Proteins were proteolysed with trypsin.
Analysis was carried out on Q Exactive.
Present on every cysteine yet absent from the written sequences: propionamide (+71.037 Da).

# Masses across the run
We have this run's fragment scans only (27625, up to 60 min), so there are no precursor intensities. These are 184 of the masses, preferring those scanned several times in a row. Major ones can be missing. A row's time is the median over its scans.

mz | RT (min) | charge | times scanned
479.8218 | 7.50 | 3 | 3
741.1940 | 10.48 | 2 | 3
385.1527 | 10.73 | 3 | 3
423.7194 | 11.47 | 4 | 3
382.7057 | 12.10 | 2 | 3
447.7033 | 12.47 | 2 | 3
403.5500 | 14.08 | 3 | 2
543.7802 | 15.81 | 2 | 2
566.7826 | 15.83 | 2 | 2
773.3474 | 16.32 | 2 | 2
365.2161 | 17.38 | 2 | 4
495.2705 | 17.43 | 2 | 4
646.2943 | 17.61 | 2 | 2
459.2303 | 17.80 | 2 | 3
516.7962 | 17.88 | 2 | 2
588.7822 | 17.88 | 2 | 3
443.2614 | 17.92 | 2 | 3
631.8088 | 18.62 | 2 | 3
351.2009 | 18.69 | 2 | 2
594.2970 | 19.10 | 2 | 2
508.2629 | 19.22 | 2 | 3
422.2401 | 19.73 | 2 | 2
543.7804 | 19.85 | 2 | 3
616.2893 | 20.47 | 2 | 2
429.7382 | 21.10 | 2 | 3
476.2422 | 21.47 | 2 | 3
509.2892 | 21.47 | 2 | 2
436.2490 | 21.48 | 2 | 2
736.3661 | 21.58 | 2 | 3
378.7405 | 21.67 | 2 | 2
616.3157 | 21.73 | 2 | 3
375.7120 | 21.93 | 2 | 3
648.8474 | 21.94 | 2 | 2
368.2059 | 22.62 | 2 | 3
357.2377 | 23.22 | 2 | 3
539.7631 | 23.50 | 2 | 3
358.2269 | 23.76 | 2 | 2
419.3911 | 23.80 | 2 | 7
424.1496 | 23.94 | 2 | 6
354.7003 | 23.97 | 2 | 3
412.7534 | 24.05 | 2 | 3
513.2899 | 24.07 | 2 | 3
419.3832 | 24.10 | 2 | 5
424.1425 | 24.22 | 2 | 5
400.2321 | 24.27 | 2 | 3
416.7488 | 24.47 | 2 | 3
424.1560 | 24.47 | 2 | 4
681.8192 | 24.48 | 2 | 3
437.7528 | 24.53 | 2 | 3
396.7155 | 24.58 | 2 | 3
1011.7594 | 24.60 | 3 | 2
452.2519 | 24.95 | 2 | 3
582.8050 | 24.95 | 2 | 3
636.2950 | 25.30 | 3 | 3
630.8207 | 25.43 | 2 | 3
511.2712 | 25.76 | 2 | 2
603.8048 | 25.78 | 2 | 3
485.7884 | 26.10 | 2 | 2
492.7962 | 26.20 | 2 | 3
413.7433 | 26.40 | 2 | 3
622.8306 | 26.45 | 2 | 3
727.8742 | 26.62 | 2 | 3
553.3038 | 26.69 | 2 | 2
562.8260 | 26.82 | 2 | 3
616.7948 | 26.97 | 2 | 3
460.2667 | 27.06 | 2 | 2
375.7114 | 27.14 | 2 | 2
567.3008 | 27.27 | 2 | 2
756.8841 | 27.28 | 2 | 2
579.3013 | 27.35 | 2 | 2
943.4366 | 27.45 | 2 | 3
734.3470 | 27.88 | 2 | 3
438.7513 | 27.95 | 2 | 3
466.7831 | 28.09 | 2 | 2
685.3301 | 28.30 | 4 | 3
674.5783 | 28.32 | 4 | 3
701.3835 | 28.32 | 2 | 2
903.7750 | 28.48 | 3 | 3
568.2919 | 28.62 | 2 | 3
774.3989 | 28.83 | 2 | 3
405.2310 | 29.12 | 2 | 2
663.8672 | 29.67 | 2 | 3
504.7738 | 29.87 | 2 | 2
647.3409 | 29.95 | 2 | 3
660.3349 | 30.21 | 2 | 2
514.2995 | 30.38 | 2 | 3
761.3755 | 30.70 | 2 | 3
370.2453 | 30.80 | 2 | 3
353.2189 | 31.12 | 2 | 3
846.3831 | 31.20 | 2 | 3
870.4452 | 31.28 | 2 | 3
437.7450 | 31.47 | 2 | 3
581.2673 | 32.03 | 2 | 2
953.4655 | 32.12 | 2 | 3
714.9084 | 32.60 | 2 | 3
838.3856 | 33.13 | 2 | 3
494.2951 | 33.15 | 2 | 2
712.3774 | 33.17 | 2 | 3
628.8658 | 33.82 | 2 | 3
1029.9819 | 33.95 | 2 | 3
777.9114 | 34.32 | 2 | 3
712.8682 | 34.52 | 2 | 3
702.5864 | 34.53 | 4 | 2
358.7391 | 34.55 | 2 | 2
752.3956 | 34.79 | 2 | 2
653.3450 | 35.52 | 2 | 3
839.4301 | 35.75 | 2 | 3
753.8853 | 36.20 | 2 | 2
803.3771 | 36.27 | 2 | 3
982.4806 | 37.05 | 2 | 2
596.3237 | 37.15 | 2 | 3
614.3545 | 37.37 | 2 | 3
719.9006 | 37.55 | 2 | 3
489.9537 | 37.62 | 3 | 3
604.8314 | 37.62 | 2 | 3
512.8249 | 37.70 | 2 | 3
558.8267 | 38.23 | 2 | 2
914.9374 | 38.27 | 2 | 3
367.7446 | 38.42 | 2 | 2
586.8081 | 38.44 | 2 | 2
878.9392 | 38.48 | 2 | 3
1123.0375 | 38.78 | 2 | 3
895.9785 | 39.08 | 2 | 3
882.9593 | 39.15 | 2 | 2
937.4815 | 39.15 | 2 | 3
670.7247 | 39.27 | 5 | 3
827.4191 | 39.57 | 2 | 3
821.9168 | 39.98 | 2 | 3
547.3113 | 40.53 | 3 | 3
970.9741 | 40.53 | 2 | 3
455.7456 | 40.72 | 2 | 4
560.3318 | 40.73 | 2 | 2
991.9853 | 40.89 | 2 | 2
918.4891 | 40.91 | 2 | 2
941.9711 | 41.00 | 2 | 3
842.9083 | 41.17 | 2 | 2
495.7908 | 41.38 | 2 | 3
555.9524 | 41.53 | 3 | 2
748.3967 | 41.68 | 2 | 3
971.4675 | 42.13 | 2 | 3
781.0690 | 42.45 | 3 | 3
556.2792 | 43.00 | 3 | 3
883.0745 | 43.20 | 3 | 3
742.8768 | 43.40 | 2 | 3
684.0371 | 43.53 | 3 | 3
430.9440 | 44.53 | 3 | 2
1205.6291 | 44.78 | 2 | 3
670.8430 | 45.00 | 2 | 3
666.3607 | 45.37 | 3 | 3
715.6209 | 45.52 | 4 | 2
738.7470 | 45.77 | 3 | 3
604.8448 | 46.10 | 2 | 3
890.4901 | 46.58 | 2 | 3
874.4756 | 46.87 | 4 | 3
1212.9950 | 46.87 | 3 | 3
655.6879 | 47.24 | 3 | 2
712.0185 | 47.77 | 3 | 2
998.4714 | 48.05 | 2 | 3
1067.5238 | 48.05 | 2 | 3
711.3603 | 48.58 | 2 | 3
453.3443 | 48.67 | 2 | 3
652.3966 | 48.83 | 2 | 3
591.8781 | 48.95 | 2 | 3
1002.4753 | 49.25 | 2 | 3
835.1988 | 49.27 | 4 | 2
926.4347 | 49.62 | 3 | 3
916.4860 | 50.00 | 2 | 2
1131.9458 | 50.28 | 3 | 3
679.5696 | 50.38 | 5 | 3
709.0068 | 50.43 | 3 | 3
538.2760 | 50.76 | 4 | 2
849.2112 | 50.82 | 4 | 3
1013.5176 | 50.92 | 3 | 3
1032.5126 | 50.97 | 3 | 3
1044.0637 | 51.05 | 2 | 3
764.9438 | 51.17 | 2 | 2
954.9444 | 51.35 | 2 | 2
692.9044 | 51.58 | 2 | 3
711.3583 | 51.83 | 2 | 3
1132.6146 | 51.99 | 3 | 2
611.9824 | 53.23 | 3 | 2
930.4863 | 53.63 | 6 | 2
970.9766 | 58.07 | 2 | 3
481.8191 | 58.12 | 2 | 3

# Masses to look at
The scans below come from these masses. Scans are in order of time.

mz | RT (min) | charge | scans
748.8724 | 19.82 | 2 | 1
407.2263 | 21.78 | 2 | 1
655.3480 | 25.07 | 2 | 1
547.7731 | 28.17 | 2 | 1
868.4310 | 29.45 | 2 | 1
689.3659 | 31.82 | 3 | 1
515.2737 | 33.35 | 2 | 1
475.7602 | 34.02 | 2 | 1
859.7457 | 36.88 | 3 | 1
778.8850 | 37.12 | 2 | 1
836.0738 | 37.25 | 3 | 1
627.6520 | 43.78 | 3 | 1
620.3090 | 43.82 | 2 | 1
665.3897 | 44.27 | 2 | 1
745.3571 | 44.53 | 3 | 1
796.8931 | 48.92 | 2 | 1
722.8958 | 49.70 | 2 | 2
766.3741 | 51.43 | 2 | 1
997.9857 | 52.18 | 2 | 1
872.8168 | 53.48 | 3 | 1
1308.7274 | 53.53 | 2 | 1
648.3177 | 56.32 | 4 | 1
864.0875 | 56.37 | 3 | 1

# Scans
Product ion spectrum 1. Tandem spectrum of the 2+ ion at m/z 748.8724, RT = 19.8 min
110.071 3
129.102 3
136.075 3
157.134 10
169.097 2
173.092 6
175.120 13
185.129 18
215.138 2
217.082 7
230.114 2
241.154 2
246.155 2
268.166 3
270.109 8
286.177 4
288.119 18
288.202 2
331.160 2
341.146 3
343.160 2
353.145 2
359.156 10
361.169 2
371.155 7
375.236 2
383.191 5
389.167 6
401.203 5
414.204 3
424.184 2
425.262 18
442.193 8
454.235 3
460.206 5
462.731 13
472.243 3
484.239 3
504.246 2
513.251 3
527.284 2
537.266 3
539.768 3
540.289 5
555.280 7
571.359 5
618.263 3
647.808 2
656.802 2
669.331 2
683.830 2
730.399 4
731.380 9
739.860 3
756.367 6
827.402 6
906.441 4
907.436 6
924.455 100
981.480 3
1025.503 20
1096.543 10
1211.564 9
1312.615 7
Top candidate: IATDATPASEDHLR 0.99
Assignments: 175.120 y1, 288.202 y2, 425.262 y3, 540.289 y4, 669.331 y5, 756.367 y6, 827.402 y7, 414.204 y7²⁺, 924.455 y8, 462.731 y8²⁺, 1025.503 y9, 513.251 y9²⁺, 1096.543 y10, 1211.564 y11, 1312.615 y12, 185.129 b2, 286.177 b3, 401.203 b4, 472.243 b5, 906.441 y8-H2O, 907.436 y8-NH3, 504.246 y9-H2O²⁺, 539.768 y10-H2O²⁺, 647.808 y12-H2O²⁺, 268.166 b3-H2O, 383.191 b4-H2O, 454.235 b5-H2O, 555.280 b6-H2O, 157.134 a2, 739.860 precursor-H2O²⁺, 169.097 int. PA, 173.092 int. AT, 217.082 int. TD, 270.109 int. ATD-H2O, 288.119 int. ATD, 359.156 int. ATDA, 389.167 int. TDAT, 110.071 H immonium

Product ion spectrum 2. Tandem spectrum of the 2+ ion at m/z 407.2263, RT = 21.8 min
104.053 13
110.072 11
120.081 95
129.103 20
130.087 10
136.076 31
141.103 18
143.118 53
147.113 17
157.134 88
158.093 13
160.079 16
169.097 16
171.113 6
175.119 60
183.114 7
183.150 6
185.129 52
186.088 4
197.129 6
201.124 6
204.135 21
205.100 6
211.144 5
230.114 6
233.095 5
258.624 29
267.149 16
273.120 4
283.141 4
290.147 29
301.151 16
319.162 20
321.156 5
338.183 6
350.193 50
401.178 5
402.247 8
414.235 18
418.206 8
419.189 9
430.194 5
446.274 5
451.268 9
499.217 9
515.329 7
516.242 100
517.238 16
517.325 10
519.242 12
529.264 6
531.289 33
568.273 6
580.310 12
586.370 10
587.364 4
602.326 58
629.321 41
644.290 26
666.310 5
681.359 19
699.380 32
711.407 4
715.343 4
Top candidate: AILPEDR 0.90
Assignments: 175.119 y1, 290.147 y2, 419.189 y3, 516.242 y4, 258.624 y4²⁺, 629.321 y5, 185.129 b2, 158.093 y1-NH3, 273.120 y2-NH3, 401.178 y3-H2O, 499.217 y4-NH3, 157.134 a2

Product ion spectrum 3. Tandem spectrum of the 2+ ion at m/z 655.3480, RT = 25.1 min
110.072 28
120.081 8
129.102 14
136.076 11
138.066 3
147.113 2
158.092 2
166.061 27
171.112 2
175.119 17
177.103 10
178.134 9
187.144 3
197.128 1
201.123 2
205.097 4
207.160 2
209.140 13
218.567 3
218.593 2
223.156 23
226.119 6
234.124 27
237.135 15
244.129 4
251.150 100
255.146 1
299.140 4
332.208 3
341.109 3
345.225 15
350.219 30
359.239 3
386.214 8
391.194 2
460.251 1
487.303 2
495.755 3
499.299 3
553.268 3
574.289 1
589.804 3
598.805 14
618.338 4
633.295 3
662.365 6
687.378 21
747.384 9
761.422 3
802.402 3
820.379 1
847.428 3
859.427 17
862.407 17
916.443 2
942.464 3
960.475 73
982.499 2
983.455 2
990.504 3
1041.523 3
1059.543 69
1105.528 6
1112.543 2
Top candidate: not identified
Seems to contain ions of: GFDKDEMQAIR (2+, m/z 655.31): 175.119 y1, 205.097 b2, 359.239 y3, 618.338 y5, 747.384 y6, 862.407 y7, 990.504 y8, 1105.528 y9

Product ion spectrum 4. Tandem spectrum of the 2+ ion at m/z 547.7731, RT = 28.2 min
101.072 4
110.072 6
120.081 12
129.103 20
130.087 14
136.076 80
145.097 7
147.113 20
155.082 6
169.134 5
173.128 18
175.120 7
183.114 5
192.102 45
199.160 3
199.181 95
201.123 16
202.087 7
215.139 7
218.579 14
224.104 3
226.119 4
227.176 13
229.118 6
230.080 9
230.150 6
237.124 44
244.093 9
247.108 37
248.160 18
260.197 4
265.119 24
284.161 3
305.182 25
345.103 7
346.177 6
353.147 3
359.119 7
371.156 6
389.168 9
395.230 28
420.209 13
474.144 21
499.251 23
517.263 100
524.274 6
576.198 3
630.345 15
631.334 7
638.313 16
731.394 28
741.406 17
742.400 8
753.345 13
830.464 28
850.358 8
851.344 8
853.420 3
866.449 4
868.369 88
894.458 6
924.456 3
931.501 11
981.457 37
Top candidate: LLDDNEFTK 0.99
Assignments: 147.113 y1, 248.160 y2, 395.230 y3, 524.274 y4, 638.313 y5, 753.345 y6, 868.369 y7, 981.457 y8, 227.176 b2, 129.103 y1-H2O, 130.087 y1-NH3, 230.150 y2-H2O, 850.358 y7-H2O, 851.344 y7-NH3, 199.181 a2, 345.103 int. DDN, 359.119 int. DNE, 474.144 int. DDNE, 120.081 F immonium

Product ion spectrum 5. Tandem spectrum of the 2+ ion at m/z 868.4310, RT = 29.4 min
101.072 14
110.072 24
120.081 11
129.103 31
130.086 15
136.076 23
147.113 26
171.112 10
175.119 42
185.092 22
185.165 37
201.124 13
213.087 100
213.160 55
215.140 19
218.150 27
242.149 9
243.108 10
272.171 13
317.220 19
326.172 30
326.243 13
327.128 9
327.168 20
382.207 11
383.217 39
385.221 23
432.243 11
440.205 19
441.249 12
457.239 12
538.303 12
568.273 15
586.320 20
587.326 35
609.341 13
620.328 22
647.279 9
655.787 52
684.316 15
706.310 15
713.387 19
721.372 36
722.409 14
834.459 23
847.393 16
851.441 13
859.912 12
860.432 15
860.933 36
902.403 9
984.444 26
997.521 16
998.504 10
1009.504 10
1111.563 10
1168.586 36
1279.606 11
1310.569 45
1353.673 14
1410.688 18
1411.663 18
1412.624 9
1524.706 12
Top candidate: PDINQGNYLTSTDVAK 0.99
Assignments: 147.113 y1, 218.150 y2, 317.220 y3, 432.243 y4, 620.328 y6, 721.372 y7, 834.459 y8, 997.521 y9, 1111.563 y10, 1168.586 y11, 1410.688 y13, 213.087 b2, 326.172 b3, 568.273 b5, 902.403 b8, 129.103 y1-H2O, 130.086 y1-NH3, 201.124 y2-NH3, 185.092 a2, 859.912 precursor-NH3²⁺, 101.072 Q immonium, 136.076 Y immonium

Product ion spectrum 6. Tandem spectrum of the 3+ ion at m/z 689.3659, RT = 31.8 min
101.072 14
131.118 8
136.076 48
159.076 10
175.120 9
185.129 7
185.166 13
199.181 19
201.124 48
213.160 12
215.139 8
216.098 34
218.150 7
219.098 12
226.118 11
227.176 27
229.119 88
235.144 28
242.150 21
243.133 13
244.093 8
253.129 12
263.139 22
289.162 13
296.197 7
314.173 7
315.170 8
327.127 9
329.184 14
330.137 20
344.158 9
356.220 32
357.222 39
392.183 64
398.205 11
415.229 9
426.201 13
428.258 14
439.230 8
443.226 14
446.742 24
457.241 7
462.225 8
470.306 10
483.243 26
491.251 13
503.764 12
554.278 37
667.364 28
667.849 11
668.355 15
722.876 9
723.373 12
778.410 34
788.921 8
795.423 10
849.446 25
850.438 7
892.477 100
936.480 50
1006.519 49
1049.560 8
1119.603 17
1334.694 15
Top candidate: VEYVLQSQINPQLAGHGGR 0.99
Assignments: 175.120 y1, 289.162 y3, 483.243 y5, 554.278 y6, 667.364 y7, 795.423 y8, 892.477 y9, 446.742 y9²⁺, 1006.519 y10, 503.764 y10²⁺, 1119.603 y11, 1334.694 y13, 667.849 y13²⁺, 229.119 b2, 392.183 b3, 491.251 b4, 722.876 y14-H2O²⁺, 723.373 y14-NH3²⁺, 201.124 a2, 185.129 int. LA, 185.166 int. VL-CO, 213.160 int. VL, 216.098 int. QS, 226.118 int. PQ, 235.144 int. YV-CO, 242.150 int. LQ, 263.139 int. YV, 329.184 int. LQS, 344.158 int. QSQ, 443.226 int. SQIN, 457.241 int. LQSQ, 101.072 Q immonium, 136.076 Y immonium, 668.355 y13²⁺ 13C

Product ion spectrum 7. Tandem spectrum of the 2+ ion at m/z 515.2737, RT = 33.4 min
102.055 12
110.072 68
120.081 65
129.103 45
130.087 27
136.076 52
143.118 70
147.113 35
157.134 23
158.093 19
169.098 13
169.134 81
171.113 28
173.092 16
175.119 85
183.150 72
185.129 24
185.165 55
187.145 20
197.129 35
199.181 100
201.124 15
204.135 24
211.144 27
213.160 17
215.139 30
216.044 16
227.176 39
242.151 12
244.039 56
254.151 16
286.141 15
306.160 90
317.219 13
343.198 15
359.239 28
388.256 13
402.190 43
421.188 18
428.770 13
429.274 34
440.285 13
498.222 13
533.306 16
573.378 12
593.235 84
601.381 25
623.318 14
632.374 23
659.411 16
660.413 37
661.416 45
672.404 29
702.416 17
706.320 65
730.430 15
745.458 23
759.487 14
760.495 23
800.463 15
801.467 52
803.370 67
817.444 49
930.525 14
Top candidate: LLPLGDDMR 0.95
Assignments: 175.119 y1, 306.160 y2, 421.188 y3, 593.235 y5, 706.320 y6, 803.370 y7, 402.190 y7²⁺, 227.176 b2, 158.093 y1-NH3, 199.181 a2, 286.141 int. LGD, 498.222 int. PLGDD

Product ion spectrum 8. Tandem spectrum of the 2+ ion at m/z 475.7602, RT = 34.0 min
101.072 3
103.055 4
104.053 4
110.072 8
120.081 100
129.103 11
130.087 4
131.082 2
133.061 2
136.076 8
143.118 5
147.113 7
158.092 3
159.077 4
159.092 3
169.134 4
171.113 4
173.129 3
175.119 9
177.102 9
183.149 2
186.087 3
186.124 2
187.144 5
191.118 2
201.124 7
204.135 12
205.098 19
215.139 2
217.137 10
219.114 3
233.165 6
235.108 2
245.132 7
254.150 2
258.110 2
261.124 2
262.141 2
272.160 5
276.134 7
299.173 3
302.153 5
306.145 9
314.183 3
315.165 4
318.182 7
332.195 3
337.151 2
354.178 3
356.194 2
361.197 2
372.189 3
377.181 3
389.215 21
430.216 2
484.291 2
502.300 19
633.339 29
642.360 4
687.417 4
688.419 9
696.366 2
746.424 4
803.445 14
Top candidate: FGIMLGQGK 0.99
Assignments: 147.113 y1, 204.135 y2, 332.195 y3, 389.215 y4, 502.300 y5, 633.339 y6, 746.424 y7, 803.445 y8, 205.098 b2, 318.182 b3, 129.103 y1-H2O, 130.087 y1-NH3, 186.124 y2-H2O, 314.183 y3-H2O, 315.165 y3-NH3, 372.189 y4-NH3, 177.102 a2, 143.118 int. GI-CO, 158.092 int. GQ-CO, 171.113 int. GI, 186.087 int. GQ, 217.137 int. IM-CO, 245.132 int. IM, 299.173 int. LGQ, 302.153 int. GIM, 356.194 int. LGQG, 101.072 Q immonium, 104.053 M immonium, 120.081 F immonium

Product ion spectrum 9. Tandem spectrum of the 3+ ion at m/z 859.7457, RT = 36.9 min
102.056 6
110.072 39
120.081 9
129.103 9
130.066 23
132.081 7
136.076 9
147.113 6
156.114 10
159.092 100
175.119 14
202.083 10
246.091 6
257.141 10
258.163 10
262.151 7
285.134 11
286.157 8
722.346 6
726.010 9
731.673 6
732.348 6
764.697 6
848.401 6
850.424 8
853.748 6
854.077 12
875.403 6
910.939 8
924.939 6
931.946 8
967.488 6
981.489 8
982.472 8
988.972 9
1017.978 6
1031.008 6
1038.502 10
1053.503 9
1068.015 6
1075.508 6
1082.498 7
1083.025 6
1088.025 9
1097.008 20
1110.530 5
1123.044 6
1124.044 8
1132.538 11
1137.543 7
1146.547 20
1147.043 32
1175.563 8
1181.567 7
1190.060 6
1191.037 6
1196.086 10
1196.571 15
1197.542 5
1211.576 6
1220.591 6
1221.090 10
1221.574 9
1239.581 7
Top candidate: no peptide assigned

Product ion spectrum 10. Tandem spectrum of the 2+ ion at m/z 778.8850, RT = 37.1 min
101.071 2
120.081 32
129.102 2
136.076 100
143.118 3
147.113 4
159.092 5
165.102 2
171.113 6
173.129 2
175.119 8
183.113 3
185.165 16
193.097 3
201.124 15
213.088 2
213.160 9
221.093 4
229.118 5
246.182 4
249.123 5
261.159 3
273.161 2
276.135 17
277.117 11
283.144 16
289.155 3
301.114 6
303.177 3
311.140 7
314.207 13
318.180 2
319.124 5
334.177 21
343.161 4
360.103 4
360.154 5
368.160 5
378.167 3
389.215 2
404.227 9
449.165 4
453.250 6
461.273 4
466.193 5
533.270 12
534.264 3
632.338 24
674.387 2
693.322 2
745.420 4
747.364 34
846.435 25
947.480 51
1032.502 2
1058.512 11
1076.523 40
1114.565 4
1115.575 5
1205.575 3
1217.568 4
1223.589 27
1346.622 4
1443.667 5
Top candidate: LGYFETVDVETQR 0.99
Assignments: 175.119 y1, 303.177 y2, 404.227 y3, 533.270 y4, 632.338 y5, 747.364 y6, 846.435 y7, 947.480 y8, 1076.523 y9, 1223.589 y10, 1443.667 y12, 171.113 b2, 334.177 b3, 1058.512 y9-H2O, 1205.575 y10-H2O, 693.322 b6-H2O, 143.118 a2, 173.129 int. TV-CO, 183.113 int. TV-H2O, 193.097 int. GY-CO, 201.124 int. TV, 221.093 int. GY, 229.118 int. VE, 249.123 int. FE-CO, 277.117 int. FE, 283.144 int. YF-CO, 311.140 int. YF, 360.154 int. FET-H2O, 368.160 int. GYF, 378.167 int. FET, 101.071 Q immonium, 120.081 F immonium, 136.076 Y immonium

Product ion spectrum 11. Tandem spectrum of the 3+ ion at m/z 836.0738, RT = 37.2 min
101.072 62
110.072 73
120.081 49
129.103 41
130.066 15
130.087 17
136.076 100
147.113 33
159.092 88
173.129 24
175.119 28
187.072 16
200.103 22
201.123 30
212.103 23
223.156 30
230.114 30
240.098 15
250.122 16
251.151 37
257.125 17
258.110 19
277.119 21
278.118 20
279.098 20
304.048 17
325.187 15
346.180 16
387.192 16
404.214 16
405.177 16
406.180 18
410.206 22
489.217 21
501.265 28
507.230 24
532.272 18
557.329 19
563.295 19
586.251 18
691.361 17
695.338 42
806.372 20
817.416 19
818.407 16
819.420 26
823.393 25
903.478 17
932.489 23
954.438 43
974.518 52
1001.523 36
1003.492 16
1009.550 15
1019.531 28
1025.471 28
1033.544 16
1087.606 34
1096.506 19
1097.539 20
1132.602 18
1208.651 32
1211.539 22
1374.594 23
Top candidate: HIPSQQQLSIYDAAMQYQQEK 0.99
Assignments: 147.113 y1, 404.214 y3, 532.272 y4, 695.338 y5, 823.393 y6, 954.438 y7, 1025.471 y8, 1096.506 y9, 1211.539 y10, 1374.594 y11, 251.151 b2, 563.295 b5, 691.361 b6, 346.180 b6²⁺, 819.420 b7, 410.206 b7²⁺, 932.489 b8, 1019.531 b9, 1132.602 b10, 129.103 y1-H2O, 130.087 y1-NH3, 130.066 y2-NH3²⁺, 387.192 y3-NH3, 806.372 y6-NH3, 1001.523 b9-H2O, 501.265 b9-H2O²⁺, 223.156 a2, 173.129 int. LS-CO, 187.072 int. DA, 201.123 int. LS, 230.114 int. QE-CO, 240.098 int. QE-H2O, 257.125 int. QQ, 258.110 int. QE, 279.098 int. YD, 101.072 Q immonium, 110.072 H immonium, 136.076 Y immonium

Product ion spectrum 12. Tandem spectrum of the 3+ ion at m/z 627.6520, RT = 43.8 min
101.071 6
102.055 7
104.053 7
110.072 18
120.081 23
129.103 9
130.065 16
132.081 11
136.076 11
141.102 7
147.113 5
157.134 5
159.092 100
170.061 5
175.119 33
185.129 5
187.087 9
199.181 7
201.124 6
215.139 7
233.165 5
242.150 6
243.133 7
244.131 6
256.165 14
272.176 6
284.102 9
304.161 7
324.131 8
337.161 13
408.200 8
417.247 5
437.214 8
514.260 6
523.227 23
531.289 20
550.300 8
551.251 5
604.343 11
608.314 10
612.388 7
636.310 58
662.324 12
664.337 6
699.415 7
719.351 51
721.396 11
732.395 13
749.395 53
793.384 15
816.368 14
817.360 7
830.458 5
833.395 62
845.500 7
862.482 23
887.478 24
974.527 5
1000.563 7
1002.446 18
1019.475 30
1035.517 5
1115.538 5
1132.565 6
Top candidate: AQHADLILWNGMNLER 0.99
Assignments: 175.119 y1, 304.161 y2, 417.247 y3, 531.289 y4, 662.324 y5, 719.351 y6, 833.395 y7, 1019.475 y8, 1132.565 y9, 337.161 b3, 408.200 b4, 523.227 b5, 636.310 b6, 749.395 b7, 862.482 b8, 514.260 y4-NH3, 816.368 y7-NH3, 1002.446 y8-NH3, 1115.538 y9-NH3, 608.314 a6, 721.396 a7, 215.139 int. LE-CO, 243.133 int. LE, 324.131 int. HAD, 437.214 int. HADL, 101.071 Q immonium, 102.055 E immonium, 104.053 M immonium, 110.072 H immonium, 159.092 W immonium
Probably mixed in: AALLGMSPLLNR (2+, m/z 628.37): 256.165 b3, 699.415 y6, 830.458 y7, 887.478 y8, 1000.563 y9

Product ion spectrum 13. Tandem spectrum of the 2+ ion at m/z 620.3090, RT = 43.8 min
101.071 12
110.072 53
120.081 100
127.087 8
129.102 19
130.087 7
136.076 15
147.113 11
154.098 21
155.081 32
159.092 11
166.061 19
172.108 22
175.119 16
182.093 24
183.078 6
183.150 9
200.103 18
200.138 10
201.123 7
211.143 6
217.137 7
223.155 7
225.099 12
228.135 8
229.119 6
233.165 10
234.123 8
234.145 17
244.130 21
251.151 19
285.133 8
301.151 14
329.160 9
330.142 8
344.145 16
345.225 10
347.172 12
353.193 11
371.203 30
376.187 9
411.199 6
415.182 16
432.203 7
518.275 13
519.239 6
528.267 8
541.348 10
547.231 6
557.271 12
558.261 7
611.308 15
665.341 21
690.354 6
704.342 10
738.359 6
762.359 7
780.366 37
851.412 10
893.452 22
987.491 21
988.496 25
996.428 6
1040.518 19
Top candidate: QAFLDFFHSK 0.90
Assignments: 147.113 y1, 234.145 y2, 371.203 y3, 518.275 y4, 665.341 y5, 780.366 y6, 893.452 y7, 1040.518 y8, 200.103 b2, 347.172 b3, 129.102 y1-H2O, 130.087 y1-NH3, 353.193 y3-H2O, 762.359 y6-H2O, 182.093 b2-H2O, 183.078 b2-NH3, 329.160 b3-H2O, 330.142 b3-NH3, 557.271 b5-H2O, 558.261 b5-NH3, 704.342 b6-H2O, 851.412 b7-H2O, 101.071 a1, 172.108 a2, 611.308 precursor-H2O²⁺, 201.123 int. LD-CO, 225.099 int. HS, 229.119 int. LD, 285.133 int. FH, 376.187 int. FLD, 432.203 int. FFH, 519.239 int. FFHS, 547.231 int. DFFH, 110.072 H immonium, 120.081 F immonium

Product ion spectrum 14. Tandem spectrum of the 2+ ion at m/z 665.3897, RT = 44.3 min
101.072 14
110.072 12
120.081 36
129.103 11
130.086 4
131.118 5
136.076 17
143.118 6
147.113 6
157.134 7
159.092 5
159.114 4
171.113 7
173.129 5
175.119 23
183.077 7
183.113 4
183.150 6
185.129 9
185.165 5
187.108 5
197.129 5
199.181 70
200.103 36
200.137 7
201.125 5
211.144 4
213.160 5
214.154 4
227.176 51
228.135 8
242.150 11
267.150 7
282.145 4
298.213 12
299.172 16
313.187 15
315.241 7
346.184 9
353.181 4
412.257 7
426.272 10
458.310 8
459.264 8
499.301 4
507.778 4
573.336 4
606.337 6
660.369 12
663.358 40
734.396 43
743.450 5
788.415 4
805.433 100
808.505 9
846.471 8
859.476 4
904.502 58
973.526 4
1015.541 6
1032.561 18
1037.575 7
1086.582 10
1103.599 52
Top candidate: LIAQVAAGFLGNR 0.99
Assignments: 175.119 y1, 346.184 y3, 459.264 y4, 606.337 y5, 663.358 y6, 734.396 y7, 805.433 y8, 904.502 y9, 1032.561 y10, 1103.599 y11, 227.176 b2, 298.213 b3, 426.272 b4, 1015.541 y10-NH3, 199.181 a2, 143.118 int. VA-CO, 171.113 int. VA, 200.103 int. AQ, 228.135 int. QV, 242.150 int. VAA, 299.172 int. AQV, 412.257 int. IAQV, 101.072 Q immonium, 120.081 F immonium
Probably mixed in: IAQFNVVSEAHNEGTIVSVSDGIIR (4+, m/z 664.60): 185.129 b2, 313.187 b3, 458.310 y4, 573.336 y5, 660.369 y6, 846.471 y8

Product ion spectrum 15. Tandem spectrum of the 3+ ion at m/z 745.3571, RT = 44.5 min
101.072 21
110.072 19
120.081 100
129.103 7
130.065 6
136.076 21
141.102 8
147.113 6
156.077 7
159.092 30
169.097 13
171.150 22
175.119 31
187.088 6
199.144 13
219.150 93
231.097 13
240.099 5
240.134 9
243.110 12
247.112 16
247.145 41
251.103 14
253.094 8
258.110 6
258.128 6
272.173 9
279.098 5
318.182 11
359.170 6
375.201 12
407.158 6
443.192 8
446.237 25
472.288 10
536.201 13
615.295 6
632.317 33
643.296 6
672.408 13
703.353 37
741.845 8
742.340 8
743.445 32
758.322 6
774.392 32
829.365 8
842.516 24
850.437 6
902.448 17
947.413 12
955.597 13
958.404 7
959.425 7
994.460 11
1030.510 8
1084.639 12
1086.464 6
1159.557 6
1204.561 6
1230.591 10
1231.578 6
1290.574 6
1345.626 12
Top candidate: FVAWTFHDAEQQAAWAAER 0.99
Assignments: 175.119 y1, 375.201 y3, 446.237 y4, 632.317 y5, 703.353 y6, 774.392 y7, 902.448 y8, 1030.510 y9, 1159.557 y10, 1230.591 y11, 1345.626 y12, 741.845 y13²⁺, 994.460 y17²⁺, 247.145 b2, 318.182 b3, 615.295 y5-NH3, 219.150 a2, 240.099 int. EQ-H2O, 253.094 int. HD, 258.110 int. EQ, 359.170 int. AWT, 101.072 Q immonium, 110.072 H immonium, 120.081 F immonium, 159.092 W immonium, 742.340 y13²⁺ 13C

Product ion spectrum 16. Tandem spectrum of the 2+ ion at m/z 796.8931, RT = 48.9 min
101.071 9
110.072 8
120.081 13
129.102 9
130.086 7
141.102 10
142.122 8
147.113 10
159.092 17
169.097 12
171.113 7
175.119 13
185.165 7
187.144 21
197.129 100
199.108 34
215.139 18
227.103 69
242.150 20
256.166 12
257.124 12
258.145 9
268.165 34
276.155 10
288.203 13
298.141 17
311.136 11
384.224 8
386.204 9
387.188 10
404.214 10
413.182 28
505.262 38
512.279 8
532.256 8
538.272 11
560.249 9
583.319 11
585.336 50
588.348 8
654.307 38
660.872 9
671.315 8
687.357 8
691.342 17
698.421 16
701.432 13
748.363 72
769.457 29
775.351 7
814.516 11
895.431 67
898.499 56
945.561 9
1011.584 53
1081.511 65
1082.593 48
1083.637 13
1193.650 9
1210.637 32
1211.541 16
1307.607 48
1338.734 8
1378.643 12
Top candidate: LTAPEWFGWTQEK 0.99
Assignments: 147.113 y1, 276.155 y2, 404.214 y3, 505.262 y4, 691.342 y5, 748.363 y6, 895.431 y7, 1081.511 y8, 1307.607 y10, 654.307 y10²⁺, 1378.643 y11, 215.139 b2, 129.102 y1-H2O, 130.086 y1-NH3, 258.145 y2-H2O, 386.204 y3-H2O, 387.188 y3-NH3, 532.256 y8-H2O²⁺, 197.129 b2-H2O, 268.165 b3-H2O, 187.144 a2, 141.102 int. AP-CO, 169.097 int. AP, 199.108 int. PE-CO, 227.103 int. PE, 298.141 int. APE, 413.182 int. PEW, 560.249 int. PEWF, 101.071 Q immonium, 120.081 F immonium, 159.092 W immonium

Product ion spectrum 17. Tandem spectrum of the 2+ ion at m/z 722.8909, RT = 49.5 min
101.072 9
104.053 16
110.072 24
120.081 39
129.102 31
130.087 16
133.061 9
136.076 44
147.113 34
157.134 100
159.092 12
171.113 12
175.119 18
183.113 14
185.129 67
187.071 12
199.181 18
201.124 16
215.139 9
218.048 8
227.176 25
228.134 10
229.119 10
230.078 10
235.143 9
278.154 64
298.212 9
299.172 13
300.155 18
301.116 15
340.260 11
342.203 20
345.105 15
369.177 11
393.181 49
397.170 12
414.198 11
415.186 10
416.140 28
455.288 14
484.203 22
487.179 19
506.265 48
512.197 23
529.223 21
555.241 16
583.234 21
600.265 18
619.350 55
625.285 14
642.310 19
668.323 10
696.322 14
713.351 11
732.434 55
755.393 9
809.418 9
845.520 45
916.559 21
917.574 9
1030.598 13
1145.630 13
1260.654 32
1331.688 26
Top candidate: IADDNALLLLDMK 0.99
Assignments: 147.113 y1, 278.154 y2, 393.181 y3, 506.265 y4, 619.350 y5, 732.434 y6, 845.520 y7, 916.559 y8, 1030.598 y9, 1145.630 y10, 1260.654 y11, 1331.688 y12, 185.129 b2, 300.155 b3, 415.186 b4, 529.223 b5, 600.265 b6, 713.351 b7, 129.102 y1-H2O, 130.087 y1-NH3, 397.170 b4-H2O, 512.197 b5-NH3, 583.234 b6-NH3, 696.322 b7-NH3, 157.134 a2, 187.071 int. AD, 199.181 int. LL-CO, 201.124 int. LD-CO, 227.176 int. LL, 229.119 int. LD, 230.078 int. DN, 298.212 int. ALL, 299.172 int. NAL, 301.116 int. DNA, 340.260 int. LLL, 342.203 int. LLD, 345.105 int. DDN, 414.198 int. DNAL, 416.140 int. ADDN, 455.288 int. LLLD, 104.053 M immonium

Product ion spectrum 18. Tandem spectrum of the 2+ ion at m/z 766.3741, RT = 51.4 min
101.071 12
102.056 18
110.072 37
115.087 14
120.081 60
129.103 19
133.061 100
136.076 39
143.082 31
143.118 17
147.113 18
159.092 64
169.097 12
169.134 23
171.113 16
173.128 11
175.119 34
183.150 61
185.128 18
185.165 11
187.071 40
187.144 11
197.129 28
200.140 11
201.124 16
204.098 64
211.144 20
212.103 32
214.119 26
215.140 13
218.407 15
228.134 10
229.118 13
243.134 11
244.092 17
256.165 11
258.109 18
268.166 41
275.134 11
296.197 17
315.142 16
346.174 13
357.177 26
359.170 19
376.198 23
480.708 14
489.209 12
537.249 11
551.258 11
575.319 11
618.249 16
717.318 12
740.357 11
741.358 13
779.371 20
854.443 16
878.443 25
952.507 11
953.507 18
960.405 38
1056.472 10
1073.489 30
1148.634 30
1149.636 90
Top candidate: SSWQEVNELIAAAN 0.99
Assignments: 133.061 y1, 204.098 y2, 275.134 y3, 346.174 y4, 489.209 b4, 618.249 b5, 717.318 b6, 960.405 b8, 1073.489 b9, 187.071 y2-NH3, 258.109 y3-NH3, 1056.472 b9-NH3, 214.119 int. AAA, 256.165 int. IAA, 357.177 int. QEV, 101.071 Q immonium, 102.056 E immonium, 159.092 W immonium

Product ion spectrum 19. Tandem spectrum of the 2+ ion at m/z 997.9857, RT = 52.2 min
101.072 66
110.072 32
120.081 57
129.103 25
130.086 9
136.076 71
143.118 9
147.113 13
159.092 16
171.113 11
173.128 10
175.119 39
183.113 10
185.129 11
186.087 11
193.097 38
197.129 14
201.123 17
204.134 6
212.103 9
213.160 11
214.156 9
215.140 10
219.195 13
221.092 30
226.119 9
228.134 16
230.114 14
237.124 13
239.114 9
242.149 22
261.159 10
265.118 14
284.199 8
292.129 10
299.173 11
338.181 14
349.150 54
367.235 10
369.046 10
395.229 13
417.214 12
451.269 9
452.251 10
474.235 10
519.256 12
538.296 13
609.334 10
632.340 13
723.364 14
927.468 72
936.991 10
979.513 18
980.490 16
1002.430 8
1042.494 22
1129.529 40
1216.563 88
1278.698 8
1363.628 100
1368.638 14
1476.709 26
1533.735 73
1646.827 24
Top candidate: GYQLGLFSSDGFNASLYR 0.99
Assignments: 175.119 y1, 338.181 y2, 451.269 y3, 538.296 y4, 609.334 y5, 927.468 y8, 1042.494 y9, 1129.529 y10, 1216.563 y11, 1363.628 y12, 1476.709 y13, 1533.735 y14, 1646.827 y15, 221.092 b2, 349.150 b3, 519.256 b5, 632.340 b6, 193.097 a2, 143.118 int. LG-CO, 171.113 int. LG, 173.128 int. SL-CO, 183.113 int. SL-H2O, 186.087 int. NA, 201.123 int. SL, 214.156 int. QL-CO, 242.149 int. QL, 261.159 int. LF, 284.199 int. LGL, 292.129 int. YQ, 299.173 int. QLG, 101.072 Q immonium, 120.081 F immonium, 136.076 Y immonium

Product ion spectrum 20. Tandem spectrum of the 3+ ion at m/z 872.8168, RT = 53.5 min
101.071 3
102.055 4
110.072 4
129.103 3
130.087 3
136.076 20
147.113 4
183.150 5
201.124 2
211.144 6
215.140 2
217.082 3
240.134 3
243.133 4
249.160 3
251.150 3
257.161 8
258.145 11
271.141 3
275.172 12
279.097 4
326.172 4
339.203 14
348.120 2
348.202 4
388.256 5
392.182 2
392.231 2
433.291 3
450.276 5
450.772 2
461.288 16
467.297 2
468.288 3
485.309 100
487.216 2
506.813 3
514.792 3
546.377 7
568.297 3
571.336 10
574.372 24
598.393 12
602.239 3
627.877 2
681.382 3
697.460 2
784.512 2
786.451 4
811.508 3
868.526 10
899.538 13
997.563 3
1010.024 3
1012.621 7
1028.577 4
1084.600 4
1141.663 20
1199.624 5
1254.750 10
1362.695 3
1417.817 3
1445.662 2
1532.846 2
Top candidate: LPLHIPLDIELYDSEGNVIPLQK 0.99
Assignments: 147.113 y1, 275.172 y2, 388.256 y3, 485.309 y4, 598.393 y5, 697.460 y6, 811.508 y7, 868.526 y8, 997.563 y9, 1084.600 y10, 1199.624 y11, 1362.695 y12, 211.144 b2, 461.288 b4, 574.372 b5, 784.512 b7, 899.538 b8, 450.276 b8²⁺, 1012.621 b9, 506.813 b9²⁺, 1141.663 b10, 571.336 b10²⁺, 1254.750 b11, 627.877 b11²⁺, 1417.817 b12, 1532.846 b13, 1010.024 b18²⁺, 129.103 y1-H2O, 130.087 y1-NH3, 257.161 y2-H2O, 258.145 y2-NH3, 467.297 y4-H2O, 468.288 y4-NH3, 183.150 a2, 433.291 a4, 546.377 a5, 215.140 int. IE-CO, 217.082 int. SE, 243.133 int. IE, 251.150 int. LH, 271.141 int. GNV, 279.097 int. YD, 326.172 int. PLD, 339.203 int. PLQ, 348.202 int. PLH, 392.182 int. LYD, 568.297 int. PLDIE, 681.382 int. PLDIEL, 101.071 Q immonium, 102.055 E immonium, 110.072 H immonium, 136.076 Y immonium

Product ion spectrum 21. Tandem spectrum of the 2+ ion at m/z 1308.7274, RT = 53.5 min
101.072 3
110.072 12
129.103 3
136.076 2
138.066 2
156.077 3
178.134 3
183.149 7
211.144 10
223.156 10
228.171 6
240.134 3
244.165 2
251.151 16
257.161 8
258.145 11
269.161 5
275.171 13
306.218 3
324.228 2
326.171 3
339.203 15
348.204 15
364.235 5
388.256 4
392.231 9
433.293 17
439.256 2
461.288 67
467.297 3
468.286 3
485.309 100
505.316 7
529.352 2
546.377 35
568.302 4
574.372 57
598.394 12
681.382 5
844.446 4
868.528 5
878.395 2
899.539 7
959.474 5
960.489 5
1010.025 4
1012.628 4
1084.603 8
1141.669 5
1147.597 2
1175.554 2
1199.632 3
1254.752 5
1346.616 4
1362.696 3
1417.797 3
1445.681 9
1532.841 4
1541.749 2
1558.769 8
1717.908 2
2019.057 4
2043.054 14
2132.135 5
The same neutral mass as scan 20, in a different charge state and at about the same time. Recurring here: scan 20's y2, y3, y4, y5, y8, y10, y11 and y12.
Top candidate: LPLHIPLDIELYDSEGNVIPLQK 0.99
Assignments: 275.171 y2, 388.256 y3, 485.309 y4, 598.394 y5, 868.528 y8, 1084.603 y10, 1199.632 y11, 1362.696 y12, 1717.908 y15, 2043.054 y18, 211.144 b2, 324.228 b3, 461.288 b4, 574.372 b5, 899.539 b8, 1012.628 b9, 1141.669 b10, 1254.752 b11, 1417.797 b12, 1532.841 b13, 960.489 b17²⁺, 2019.057 b18, 1010.025 b18²⁺, 2132.135 b19, 129.103 y1-H2O, 257.161 y2-H2O, 258.145 y2-NH3, 467.297 y4-H2O, 468.286 y4-NH3, 306.218 b3-H2O, 183.149 a2, 433.293 a4, 546.377 a5, 223.156 int. LH-CO, 251.151 int. LH, 326.171 int. PLD, 339.203 int. PLQ, 348.204 int. PLH, 364.235 int. LHI, 439.256 int. IPLD, 568.302 int. PLDIE, 681.382 int. PLDIEL, 101.072 Q immonium, 110.072 H immonium, 136.076 Y immonium

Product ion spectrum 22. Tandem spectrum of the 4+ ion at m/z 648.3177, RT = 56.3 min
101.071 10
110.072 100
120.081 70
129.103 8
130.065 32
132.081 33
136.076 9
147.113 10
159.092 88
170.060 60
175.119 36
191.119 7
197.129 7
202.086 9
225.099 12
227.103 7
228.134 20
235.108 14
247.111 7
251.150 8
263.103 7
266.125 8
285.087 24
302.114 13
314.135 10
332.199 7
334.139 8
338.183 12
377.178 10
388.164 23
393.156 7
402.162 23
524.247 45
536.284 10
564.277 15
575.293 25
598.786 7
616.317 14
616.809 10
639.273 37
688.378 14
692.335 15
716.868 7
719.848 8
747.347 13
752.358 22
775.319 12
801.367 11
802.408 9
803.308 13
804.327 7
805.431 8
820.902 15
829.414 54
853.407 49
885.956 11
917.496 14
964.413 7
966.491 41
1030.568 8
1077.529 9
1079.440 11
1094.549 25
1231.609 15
Top candidate: WDFFSHLPESLHQLTIDFSDR 0.99
Assignments: 175.119 y1, 377.178 y3, 524.247 y4, 639.273 y5, 752.358 y6, 853.407 y7, 966.491 y8, 1094.549 y9, 1231.609 y10, 829.414 y14²⁺, 885.956 y15²⁺, 302.114 b2, 1077.529 y9-NH3, 820.902 y14-NH3²⁺, 225.099 int. SH, 227.103 int. PE, 235.108 int. FS, 251.150 int. HL, 263.103 int. DF, 266.125 int. HQ, 314.135 int. PES, 338.183 int. SHL, 564.277 int. PESLH, 692.335 int. PESLHQ, 101.071 Q immonium, 110.072 H immonium, 120.081 F immonium, 159.092 W immonium

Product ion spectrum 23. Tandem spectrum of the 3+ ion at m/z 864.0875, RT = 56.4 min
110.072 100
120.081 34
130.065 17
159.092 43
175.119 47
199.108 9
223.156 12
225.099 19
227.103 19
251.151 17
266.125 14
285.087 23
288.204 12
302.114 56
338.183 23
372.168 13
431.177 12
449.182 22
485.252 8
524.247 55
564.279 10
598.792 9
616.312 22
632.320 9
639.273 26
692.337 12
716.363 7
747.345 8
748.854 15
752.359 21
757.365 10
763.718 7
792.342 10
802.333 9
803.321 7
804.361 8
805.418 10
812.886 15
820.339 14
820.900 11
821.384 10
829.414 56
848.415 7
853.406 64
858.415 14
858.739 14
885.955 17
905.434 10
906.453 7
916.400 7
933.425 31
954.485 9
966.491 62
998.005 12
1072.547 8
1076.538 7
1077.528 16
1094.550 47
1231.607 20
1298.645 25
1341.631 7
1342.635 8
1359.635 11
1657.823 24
The same neutral mass as scan 22, in a different charge state and at about the same time. Recurring here: that scan's y5, y6, y7, y8, y9, y10, y14²⁺ and y15²⁺.
Top candidate: WDFFSHLPESLHQLTIDFSDR 0.99
Assignments: 175.119 y1, 524.247 y4, 639.273 y5, 752.359 y6, 853.406 y7, 966.491 y8, 1094.550 y9, 1231.607 y10, 616.312 y10²⁺, 716.363 y12²⁺, 1657.823 y14, 829.414 y14²⁺, 885.955 y15²⁺, 954.485 y16²⁺, 998.005 y17²⁺, 763.718 y19³⁺, 302.114 b2, 449.182 b3, 820.339 b6, 933.425 b7, 1359.635 b11, 748.854 b12²⁺, 812.886 b13²⁺, 1076.538 y9-H2O, 1077.528 y9-NH3, 820.900 y14-NH3²⁺, 802.333 b6-H2O, 1341.631 b11-H2O, 804.361 b13-NH3²⁺, 792.342 a6, 905.434 a7, 858.415 precursor-NH3³⁺, 199.108 int. PE-CO, 223.156 int. HL-CO, 225.099 int. SH, 227.103 int. PE, 251.151 int. HL, 266.125 int. HQ, 338.183 int. SHL, 372.168 int. FSH, 485.252 int. FSHL, 564.279 int. PESLH, 692.337 int. PESLHQ, 110.072 H immonium, 120.081 F immonium, 159.092 W immonium, 1342.635 b11-H2O 13C

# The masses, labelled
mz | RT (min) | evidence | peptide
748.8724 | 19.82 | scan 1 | IATDATPASEDHLR
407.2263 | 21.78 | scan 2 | AILPEDR
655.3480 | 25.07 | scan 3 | not assigned
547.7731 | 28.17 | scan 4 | LLDDNEFTK
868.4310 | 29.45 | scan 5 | PDINQGNYLTSTDVAK
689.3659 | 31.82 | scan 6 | VEYVLQSQINPQLAGHGGR
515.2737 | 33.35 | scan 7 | LLPLGDDMR
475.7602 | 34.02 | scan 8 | FGIMLGQGK
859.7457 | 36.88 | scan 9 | not assigned
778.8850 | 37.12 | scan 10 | LGYFETVDVETQR
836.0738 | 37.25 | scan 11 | HIPSQQQLSIYDAAMQYQQEK
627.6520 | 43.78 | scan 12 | AQHADLILWNGMNLER
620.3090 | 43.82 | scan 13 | QAFLDFFHSK
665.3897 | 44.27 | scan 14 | LIAQVAAGFLGNR
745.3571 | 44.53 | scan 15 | FVAWTFHDAEQQAAWAAER
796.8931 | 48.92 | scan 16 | LTAPEWFGWTQEK
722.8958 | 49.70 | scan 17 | IADDNALLLLDMK
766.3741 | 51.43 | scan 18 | SSWQEVNELIAAAN
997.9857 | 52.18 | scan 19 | GYQLGLFSSDGFNASLYR
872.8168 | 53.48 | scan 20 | LPLHIPLDIELYDSEGNVIPLQK
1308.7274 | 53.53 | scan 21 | LPLHIPLDIELYDSEGNVIPLQK
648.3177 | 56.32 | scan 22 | WDFFSHLPESLHQLTIDFSDR
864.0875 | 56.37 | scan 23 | WDFFSHLPESLHQLTIDFSDR